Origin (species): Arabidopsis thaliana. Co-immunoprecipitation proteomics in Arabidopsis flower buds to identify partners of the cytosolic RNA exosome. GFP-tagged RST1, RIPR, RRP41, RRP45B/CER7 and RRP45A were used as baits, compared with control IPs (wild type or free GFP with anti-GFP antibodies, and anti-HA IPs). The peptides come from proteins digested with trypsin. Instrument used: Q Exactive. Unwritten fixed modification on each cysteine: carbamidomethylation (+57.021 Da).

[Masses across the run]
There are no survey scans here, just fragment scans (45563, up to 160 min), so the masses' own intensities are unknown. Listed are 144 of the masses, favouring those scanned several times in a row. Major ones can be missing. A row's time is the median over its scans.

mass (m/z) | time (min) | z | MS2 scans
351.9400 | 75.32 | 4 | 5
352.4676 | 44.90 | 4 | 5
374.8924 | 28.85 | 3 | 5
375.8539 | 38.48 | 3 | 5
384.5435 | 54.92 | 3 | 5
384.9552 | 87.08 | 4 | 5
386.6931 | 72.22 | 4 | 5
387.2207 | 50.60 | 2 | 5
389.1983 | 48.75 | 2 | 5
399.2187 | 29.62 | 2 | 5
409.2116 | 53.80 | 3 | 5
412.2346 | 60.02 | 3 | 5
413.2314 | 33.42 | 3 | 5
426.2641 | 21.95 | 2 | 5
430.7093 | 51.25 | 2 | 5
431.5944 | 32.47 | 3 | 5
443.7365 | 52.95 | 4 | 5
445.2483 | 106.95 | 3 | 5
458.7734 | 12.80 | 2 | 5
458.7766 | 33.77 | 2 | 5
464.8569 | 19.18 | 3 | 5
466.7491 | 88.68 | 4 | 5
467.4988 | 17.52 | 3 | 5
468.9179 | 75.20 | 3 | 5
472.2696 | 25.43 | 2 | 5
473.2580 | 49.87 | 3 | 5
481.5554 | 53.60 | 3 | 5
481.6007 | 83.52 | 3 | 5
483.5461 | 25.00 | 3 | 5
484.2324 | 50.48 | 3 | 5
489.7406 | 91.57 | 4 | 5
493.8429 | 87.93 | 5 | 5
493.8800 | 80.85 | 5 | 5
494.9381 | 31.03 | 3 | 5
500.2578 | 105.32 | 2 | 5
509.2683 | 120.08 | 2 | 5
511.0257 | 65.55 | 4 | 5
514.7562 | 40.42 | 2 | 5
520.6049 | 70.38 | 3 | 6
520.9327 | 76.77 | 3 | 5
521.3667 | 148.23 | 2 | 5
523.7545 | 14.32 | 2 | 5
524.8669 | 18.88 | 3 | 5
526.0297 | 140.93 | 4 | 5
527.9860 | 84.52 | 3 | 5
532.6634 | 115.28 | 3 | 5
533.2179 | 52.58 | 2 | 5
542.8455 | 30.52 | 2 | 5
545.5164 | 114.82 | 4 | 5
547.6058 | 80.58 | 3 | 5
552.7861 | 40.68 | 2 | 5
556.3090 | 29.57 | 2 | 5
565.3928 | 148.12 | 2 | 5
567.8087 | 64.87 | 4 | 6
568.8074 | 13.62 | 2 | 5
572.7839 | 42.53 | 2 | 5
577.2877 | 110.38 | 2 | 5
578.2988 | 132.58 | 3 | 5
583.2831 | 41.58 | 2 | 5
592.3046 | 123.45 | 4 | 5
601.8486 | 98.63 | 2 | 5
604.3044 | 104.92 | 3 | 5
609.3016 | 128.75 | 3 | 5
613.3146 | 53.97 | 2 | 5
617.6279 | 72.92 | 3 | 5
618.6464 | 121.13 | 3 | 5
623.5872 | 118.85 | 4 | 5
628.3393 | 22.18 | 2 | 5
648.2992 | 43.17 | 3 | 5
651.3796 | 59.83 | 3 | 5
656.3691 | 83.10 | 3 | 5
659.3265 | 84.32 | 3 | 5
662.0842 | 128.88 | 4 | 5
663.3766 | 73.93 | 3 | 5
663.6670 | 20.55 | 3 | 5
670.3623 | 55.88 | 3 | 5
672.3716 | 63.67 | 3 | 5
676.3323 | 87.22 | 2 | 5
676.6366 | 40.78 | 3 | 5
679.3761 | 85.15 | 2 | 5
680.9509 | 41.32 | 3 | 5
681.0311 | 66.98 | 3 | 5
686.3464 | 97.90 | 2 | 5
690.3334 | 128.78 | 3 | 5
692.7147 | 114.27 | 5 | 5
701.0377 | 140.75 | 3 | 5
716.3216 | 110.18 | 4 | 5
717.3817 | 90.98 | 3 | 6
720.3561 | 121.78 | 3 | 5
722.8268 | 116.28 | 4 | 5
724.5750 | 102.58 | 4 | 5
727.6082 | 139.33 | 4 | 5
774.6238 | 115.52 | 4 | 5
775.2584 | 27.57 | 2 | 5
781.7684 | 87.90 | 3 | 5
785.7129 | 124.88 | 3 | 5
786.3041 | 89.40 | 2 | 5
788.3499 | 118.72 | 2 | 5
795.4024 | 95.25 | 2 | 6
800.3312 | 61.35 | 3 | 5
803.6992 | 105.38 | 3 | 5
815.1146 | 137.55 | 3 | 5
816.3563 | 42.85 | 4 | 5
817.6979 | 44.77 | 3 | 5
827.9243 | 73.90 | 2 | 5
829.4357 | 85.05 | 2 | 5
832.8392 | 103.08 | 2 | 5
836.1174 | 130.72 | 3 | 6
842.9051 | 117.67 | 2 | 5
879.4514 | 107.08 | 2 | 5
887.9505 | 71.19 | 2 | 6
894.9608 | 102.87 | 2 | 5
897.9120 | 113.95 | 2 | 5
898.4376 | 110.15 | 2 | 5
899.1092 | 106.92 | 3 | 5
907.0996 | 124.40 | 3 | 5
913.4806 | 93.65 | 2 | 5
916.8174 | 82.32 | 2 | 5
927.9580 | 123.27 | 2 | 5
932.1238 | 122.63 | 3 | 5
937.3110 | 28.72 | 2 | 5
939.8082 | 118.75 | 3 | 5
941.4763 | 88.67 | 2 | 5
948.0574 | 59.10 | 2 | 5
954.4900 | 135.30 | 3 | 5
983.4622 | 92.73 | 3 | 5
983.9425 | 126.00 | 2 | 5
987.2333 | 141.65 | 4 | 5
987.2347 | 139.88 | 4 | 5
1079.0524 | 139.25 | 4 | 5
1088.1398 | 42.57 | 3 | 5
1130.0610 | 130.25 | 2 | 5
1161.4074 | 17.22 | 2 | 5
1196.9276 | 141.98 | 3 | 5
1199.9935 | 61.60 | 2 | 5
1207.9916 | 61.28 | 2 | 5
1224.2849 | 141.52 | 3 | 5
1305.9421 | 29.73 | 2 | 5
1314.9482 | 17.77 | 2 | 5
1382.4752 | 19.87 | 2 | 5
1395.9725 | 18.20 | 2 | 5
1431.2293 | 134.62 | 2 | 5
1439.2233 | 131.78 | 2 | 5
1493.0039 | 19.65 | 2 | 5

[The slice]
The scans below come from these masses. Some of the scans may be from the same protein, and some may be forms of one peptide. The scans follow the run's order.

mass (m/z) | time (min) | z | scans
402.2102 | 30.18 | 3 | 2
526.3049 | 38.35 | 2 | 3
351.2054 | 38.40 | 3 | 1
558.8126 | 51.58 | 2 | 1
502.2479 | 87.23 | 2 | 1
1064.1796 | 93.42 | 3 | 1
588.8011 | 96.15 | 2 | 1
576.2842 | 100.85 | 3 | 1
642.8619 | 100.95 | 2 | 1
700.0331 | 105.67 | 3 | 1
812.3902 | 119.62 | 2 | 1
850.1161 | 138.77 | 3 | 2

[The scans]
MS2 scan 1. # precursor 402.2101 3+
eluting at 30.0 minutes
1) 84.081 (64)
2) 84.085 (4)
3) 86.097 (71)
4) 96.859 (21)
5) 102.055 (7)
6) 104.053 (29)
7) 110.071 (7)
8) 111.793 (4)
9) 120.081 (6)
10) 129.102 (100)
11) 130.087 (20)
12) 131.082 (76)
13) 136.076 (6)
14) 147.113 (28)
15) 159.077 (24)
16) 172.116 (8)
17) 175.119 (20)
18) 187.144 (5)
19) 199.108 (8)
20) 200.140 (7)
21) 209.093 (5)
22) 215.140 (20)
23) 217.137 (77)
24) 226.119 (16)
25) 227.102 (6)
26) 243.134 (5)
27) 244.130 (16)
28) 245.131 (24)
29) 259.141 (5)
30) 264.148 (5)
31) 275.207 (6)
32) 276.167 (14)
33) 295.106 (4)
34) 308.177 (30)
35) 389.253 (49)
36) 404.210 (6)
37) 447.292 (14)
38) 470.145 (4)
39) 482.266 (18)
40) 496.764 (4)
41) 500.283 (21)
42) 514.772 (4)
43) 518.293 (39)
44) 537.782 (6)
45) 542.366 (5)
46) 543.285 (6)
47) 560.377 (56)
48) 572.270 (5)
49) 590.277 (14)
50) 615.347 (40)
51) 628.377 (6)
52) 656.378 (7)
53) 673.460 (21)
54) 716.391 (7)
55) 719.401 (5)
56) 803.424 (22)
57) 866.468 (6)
Peptide matches:
1. SADKSTPELTR (confident, 99%)
Source protein: LIM domain-containing protein WLIM2b (WLIM2B, Q9M047)
What each peak is:
y1: 175.12
y2: 276.17
y3: 389.25
y4: 518.29
y5: 615.35
y5++: 308.18
y6: 716.39
y7: 803.42
b2: 159.08
b6: 590.28
y2-NH3: 259.14
y4-H2O: 500.28
y9-H2O++: 514.77
b6-H2O: 572.27
a2: 131.08
Imm-K-NH3: 84.08
Imm-L/I: 86.10
Imm-E: 102.06

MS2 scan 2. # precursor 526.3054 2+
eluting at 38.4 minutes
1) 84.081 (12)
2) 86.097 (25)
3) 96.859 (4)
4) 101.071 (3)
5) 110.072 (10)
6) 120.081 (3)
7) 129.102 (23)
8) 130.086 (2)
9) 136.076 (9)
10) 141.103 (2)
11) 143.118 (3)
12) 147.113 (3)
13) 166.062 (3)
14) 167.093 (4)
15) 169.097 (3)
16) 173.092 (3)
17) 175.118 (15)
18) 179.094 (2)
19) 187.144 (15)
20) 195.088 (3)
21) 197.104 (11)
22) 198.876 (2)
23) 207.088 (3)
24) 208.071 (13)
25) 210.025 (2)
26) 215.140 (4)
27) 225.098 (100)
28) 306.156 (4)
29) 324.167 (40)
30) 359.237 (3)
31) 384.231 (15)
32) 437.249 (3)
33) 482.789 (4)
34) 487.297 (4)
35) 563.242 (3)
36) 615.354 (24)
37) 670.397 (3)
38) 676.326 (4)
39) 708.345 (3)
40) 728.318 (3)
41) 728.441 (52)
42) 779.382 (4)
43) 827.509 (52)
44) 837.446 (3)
Peptide matches:
1. SHVIQQAIR (confident, 99%)
Source protein: Translocase of chloroplast 132, chloroplastic (TOC132, Q9SLF3) (or a close relative)
What each peak is:
y1: 175.12
y3: 359.24
y4: 487.30
y5: 615.35
y6: 728.44
y7: 827.51
y8++: 482.79
b2: 225.10
b3: 324.17
b4: 437.25
b2-H2O: 207.09
b3-H2O: 306.16
a2: 197.10
Imm-L/I: 86.10
Imm-Q: 101.07
Imm-H: 110.07

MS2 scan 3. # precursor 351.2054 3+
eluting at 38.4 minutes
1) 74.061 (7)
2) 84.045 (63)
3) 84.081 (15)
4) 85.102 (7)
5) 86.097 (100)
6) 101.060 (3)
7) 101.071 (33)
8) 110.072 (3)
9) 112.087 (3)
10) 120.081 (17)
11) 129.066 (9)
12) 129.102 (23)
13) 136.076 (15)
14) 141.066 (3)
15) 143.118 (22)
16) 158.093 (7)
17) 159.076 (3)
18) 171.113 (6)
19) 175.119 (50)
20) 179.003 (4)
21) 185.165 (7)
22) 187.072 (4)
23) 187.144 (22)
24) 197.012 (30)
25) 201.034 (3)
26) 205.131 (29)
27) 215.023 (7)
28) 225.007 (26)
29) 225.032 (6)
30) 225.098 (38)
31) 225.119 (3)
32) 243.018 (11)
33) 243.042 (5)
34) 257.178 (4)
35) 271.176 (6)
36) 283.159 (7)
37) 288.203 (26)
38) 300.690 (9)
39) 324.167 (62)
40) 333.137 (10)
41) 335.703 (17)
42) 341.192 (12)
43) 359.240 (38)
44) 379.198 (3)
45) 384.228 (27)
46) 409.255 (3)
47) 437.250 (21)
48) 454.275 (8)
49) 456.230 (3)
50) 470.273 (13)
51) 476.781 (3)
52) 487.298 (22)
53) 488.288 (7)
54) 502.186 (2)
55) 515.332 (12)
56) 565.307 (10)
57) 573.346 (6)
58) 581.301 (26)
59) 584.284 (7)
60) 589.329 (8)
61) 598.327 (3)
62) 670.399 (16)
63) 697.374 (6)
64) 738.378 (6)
The same neutral mass as scan 2, at another charge and at about the same time. Recurring here: scan 2's b2, b3, b4, y1, y3 and y4.
Peptide matches:
1. SHVIQQAIR (confident, 99%)
Source protein: Translocase of chloroplast 132, chloroplastic (TOC132, Q9SLF3) (or a close relative)
What each peak is:
y1: 175.12
y2: 288.20
y3: 359.24
y4: 487.30
b2: 225.10
b3: 324.17
b4: 437.25
b5: 565.31
b5++: 283.16
y1-NH3: 158.09
y2-NH3: 271.18
y4-NH3: 470.27
y5-NH3: 598.33
a4: 409.26
Imm-Q-NH3: 84.05
Imm-L/I: 86.10
Imm-Q: 101.07
Imm-H: 110.07
Imm-R-NH3: 112.09

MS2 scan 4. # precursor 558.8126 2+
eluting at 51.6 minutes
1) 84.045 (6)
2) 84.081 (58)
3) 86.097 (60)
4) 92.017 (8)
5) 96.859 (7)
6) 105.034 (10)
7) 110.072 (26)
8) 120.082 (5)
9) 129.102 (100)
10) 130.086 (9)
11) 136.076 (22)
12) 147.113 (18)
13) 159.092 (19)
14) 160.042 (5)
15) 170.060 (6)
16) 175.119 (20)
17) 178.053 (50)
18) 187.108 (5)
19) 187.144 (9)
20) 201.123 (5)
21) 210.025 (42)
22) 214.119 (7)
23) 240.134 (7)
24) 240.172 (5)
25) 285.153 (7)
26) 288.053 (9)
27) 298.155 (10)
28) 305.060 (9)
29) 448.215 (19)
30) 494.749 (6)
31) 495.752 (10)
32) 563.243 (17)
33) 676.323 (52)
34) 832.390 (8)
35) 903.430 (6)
Peptide matches: unknown

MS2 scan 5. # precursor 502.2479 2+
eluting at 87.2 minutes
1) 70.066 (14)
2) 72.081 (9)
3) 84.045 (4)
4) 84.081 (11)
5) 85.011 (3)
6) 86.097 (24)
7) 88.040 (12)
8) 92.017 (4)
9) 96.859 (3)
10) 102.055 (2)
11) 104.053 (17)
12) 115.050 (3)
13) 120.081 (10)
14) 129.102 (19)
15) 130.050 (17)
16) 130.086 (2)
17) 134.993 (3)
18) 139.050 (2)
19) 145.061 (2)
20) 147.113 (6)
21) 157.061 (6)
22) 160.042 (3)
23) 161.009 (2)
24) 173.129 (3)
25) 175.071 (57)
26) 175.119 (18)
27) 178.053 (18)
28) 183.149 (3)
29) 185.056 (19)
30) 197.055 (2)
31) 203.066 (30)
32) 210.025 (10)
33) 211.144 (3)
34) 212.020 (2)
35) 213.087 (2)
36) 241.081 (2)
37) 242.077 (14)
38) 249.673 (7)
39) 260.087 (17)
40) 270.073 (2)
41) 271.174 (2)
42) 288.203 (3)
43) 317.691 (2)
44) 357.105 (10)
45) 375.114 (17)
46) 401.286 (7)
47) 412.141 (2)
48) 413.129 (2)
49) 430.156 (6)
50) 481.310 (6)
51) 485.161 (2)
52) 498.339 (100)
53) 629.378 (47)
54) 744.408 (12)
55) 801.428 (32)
Peptide matches:
1. DSGDMPLLR (confident, 99%)
Source protein: Translocase of chloroplast 132, chloroplastic (TOC132, Q9SLF3) (or a close relative)
What each peak is:
y1: 175.12
y2: 288.20
y3: 401.29
y4: 498.34
y4++: 249.67
y5: 629.38
y6: 744.41
y7: 801.43
b2: 203.07
b3: 260.09
b4: 375.11
y2-NH3: 271.17
y4-NH3: 481.31
b2-H2O: 185.06
b3-H2O: 242.08
b4-H2O: 357.11
a1: 88.04
a2: 175.07
internal-SG: 145.06
internal-PL-CO: 183.15
internal-PL: 211.14
Imm-P: 70.07
Imm-L/I: 86.10
Imm-M: 104.05

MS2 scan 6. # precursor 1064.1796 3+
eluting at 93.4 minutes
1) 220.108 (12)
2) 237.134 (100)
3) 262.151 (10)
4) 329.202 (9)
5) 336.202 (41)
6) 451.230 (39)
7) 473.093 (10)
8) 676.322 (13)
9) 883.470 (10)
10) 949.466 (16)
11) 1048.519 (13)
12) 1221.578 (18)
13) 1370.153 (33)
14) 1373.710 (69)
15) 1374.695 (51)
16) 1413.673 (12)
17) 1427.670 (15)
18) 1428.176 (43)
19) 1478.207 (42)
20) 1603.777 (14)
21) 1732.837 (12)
Peptide matches:
1. VHVDPEITENSHVETEPEVVSSVSPTESR at M+1 (probable, 90%)
Source protein: Translocase of chloroplast 132, chloroplastic (TOC132, Q9SLF3)
What each peak is:
y2: 262.15
y6: 676.32
y9: 949.47
y10: 1048.52
y13: 1373.71
y15: 1603.78
y16: 1732.84
y25++: 1370.15
y26++: 1427.67
b2: 237.13
b3: 336.20
b4: 451.23
b11: 1221.58
y26++ 13C: 1428.18

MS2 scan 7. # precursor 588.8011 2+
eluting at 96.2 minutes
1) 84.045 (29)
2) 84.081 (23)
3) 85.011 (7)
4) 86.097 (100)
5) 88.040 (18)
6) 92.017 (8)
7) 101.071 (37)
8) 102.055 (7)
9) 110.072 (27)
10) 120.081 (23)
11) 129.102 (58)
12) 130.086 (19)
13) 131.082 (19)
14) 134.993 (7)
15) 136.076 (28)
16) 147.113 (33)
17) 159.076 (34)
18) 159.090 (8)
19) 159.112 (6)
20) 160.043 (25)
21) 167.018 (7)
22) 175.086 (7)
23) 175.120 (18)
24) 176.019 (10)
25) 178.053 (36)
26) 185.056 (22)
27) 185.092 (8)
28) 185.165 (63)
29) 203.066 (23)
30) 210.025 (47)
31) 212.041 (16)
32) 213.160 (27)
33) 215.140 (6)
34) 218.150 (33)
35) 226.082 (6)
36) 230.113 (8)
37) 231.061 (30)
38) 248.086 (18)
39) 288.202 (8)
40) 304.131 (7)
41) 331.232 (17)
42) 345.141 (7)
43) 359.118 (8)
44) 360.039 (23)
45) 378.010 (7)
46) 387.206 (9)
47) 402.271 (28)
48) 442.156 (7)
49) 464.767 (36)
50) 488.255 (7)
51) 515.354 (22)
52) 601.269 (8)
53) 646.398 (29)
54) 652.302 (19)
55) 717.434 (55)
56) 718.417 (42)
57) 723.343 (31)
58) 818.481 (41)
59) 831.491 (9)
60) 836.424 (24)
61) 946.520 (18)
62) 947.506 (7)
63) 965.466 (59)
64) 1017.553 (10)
Peptide matches:
1. DDQTAMLALAK (confident, 99%)
Source protein: Receptor-like kinase TMK4 (TMK4, Q9LK43)
What each peak is:
y1: 147.11
y2: 218.15
y3: 331.23
y4: 402.27
y5: 515.35
y6: 646.40
y7: 717.43
y8: 818.48
b2: 231.06
b3: 359.12
y1-H2O: 129.10
y1-NH3: 130.09
y9-H2O++: 464.77
b4-H2O: 442.16
a1: 88.04
a2: 203.07
internal-TAM: 304.13
internal-DQT: 345.14
internal-AMLA: 387.21
Imm-Q-NH3: 84.05
Imm-K-NH3: 84.08
Imm-L/I: 86.10
Imm-Q: 101.07

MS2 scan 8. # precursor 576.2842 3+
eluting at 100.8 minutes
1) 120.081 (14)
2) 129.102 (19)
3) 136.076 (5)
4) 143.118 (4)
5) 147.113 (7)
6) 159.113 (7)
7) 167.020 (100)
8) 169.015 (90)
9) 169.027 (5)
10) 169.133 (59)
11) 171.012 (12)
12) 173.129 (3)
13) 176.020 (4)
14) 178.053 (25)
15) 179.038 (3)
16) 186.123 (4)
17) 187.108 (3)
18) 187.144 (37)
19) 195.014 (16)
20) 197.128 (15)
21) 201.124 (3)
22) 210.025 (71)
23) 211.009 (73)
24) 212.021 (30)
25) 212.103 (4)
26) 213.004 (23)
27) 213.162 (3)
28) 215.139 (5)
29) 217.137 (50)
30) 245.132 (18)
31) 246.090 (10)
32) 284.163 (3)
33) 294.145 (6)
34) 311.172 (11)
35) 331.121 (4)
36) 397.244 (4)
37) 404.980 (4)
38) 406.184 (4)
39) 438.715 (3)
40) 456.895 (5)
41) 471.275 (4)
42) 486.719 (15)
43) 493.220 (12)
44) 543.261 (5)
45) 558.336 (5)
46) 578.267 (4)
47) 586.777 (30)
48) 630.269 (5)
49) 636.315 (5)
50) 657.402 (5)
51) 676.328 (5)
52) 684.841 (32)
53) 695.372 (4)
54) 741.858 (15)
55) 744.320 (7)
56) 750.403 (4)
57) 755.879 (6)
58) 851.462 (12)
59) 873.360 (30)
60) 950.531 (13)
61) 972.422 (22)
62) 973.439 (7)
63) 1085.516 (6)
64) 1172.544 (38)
Peptide matches:
1. LMNPVSLVENHSACR (confident, 99%)
Source protein: Translocase of chloroplast 132, chloroplastic (TOC132, Q9SLF3) (or a close relative)
What each peak is:
y3: 406.18
y4: 493.22
y5: 630.27
y6: 744.32
y7: 873.36
y8: 972.42
y8++: 486.72
y9: 1085.52
y9++: 543.26
y10: 1172.54
y10++: 586.78
y11++: 636.32
y12++: 684.84
y12+++: 456.90
y13++: 741.86
b2: 245.13
y10-NH3++: 578.27
y12-NH3++: 676.33
a2: 217.14
internal-PVS: 284.16
internal-NPV: 311.17
internal-PVSL: 397.24

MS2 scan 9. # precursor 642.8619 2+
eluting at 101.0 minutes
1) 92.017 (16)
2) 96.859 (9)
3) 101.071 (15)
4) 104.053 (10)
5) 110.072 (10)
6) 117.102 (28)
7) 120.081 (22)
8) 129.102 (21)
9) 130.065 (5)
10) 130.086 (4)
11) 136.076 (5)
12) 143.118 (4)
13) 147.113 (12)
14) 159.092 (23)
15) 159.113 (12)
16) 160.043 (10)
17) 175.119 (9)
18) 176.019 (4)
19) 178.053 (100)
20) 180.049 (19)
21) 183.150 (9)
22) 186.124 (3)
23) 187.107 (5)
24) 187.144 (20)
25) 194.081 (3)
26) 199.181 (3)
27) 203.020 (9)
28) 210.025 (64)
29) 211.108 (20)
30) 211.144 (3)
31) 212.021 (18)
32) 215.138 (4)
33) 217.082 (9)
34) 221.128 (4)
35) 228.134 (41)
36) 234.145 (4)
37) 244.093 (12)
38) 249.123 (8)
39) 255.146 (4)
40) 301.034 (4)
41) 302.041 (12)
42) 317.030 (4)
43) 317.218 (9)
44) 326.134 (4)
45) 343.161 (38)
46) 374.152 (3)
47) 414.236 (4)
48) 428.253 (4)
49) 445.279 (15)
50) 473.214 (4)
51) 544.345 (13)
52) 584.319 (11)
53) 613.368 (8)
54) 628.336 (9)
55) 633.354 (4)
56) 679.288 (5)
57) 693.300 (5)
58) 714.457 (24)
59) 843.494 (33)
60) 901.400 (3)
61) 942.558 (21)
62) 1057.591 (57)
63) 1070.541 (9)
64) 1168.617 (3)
Peptide matches:
1. VQDVEGLVQGIK (confident, 99%)
Source protein: Translocase of chloroplast 132, chloroplastic (TOC132, Q9SLF3)
What each peak is:
y1: 147.11
y3: 317.22
y4: 445.28
y5: 544.35
y7: 714.46
y8: 843.49
y9: 942.56
y10: 1057.59
b2: 228.13
b3: 343.16
y1-H2O: 129.10
y1-NH3: 130.09
y4-NH3: 428.25
y11-NH3: 1168.62
y11-H2O++: 584.32
b2-NH3: 211.11
b3-NH3: 326.13
Imm-Q: 101.07

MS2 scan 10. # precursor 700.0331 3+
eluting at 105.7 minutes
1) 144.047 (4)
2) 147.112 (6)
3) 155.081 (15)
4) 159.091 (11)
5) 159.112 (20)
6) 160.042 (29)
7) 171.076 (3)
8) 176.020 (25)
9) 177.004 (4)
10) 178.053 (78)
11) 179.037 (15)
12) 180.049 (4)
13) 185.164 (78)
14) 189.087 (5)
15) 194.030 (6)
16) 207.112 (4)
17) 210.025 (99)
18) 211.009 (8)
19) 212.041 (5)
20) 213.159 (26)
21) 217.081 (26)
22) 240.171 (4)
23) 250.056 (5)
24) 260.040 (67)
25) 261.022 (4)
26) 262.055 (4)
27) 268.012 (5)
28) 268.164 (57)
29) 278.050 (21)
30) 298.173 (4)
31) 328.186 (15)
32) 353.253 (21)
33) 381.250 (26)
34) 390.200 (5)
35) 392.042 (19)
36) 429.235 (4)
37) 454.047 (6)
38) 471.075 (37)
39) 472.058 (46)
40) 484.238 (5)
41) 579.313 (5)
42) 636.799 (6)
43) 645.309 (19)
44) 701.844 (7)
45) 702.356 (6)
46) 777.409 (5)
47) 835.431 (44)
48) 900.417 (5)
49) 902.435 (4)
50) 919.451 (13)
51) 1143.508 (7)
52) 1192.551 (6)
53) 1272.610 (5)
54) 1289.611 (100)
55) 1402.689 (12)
Peptide matches:
1. VIDTPGLLPSWSDQAKNEK (confident, 99%)
Source protein: Translocase of chloroplast 132, chloroplastic (TOC132, Q9SLF3)
What each peak is:
y1: 147.11
y3: 390.20
y8: 919.45
y10: 1192.55
y11: 1289.61
y11++: 645.31
y12: 1402.69
y12++: 701.84
y15++: 835.43
b2: 213.16
b3: 328.19
b4: 429.24
y8-NH3: 902.44
y11-NH3++: 636.80
a2: 185.16
internal-PGL: 268.16
internal-LPS: 298.17
internal-PGLL: 381.25
Imm-W: 159.09

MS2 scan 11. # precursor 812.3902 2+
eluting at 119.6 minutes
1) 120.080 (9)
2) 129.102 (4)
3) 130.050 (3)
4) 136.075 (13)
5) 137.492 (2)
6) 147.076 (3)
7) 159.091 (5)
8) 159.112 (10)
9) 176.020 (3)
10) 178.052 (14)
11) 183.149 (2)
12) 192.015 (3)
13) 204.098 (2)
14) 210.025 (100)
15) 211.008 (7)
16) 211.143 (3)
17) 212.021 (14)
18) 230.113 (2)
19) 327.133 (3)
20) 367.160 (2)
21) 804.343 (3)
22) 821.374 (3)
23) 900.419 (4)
Peptide matches:
1. LLSYYYPQTQYGQ (probable, 90%)
Source protein: Translocase of chloroplast 132, chloroplastic (TOC132, Q9SLF3)
What each peak is:
y1: 147.08
y2: 204.10
y3: 367.16
y7: 821.37
y1-NH3: 130.05
y7-NH3: 804.34
Imm-Y: 136.08

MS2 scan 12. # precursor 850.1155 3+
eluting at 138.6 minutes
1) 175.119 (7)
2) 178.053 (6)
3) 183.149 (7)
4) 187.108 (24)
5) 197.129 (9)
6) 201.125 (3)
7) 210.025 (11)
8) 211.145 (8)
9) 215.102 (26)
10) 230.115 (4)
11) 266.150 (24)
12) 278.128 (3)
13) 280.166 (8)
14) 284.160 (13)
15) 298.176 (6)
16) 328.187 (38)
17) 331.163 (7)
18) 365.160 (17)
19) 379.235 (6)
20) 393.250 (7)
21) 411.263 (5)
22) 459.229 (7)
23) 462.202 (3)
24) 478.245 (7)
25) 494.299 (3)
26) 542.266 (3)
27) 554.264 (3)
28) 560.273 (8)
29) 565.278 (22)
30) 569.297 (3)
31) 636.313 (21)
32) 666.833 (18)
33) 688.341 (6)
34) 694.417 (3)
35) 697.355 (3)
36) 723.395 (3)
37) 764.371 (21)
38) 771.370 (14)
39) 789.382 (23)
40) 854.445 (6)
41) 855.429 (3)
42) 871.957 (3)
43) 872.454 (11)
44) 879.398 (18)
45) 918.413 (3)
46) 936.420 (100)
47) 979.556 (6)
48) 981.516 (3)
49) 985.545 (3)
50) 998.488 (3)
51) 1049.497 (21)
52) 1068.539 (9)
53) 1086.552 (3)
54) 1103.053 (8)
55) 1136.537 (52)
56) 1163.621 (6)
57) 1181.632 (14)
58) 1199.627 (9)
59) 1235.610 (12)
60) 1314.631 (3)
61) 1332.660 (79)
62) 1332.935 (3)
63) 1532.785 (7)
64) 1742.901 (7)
Peptide matches: no peptide assigned

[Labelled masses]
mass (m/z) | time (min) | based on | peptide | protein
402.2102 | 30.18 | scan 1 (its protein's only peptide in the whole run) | SADKSTPELTR | WLIM2B (rests on one peptide)
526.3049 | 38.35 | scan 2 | SHVIQQAIR | TOC132 (or a close relative)
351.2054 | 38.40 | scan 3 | SHVIQQAIR | TOC132 (or a close relative)
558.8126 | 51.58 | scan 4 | unknown | -
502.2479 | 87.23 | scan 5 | DSGDMPLLR | TOC132 (or a close relative)
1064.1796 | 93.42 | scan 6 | VHVDPEITENSHVETEPEVVSSVSPTESR at M+1 | TOC132
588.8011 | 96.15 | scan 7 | DDQTAMLALAK | TMK4
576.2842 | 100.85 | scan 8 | LMNPVSLVENHSACR | TOC132 (or a close relative)
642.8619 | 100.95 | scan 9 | VQDVEGLVQGIK | TOC132
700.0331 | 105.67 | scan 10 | VIDTPGLLPSWSDQAKNEK | TOC132
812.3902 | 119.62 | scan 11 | LLSYYYPQTQYGQ | TOC132
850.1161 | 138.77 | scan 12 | unknown | -

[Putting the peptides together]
- Scans 2, 3, 5, 6, 8, 9, 10 and 11: 7 peptides of Translocase of chloroplast 132, chloroplastic (TOC132, Q9SLF3). These scans cover residues 413-441, 612-623, 626-644, 673-681, 725-733, 741-755 and 1194-1206 of its 1206 residues. 3 of the peptides could also come from a close relative.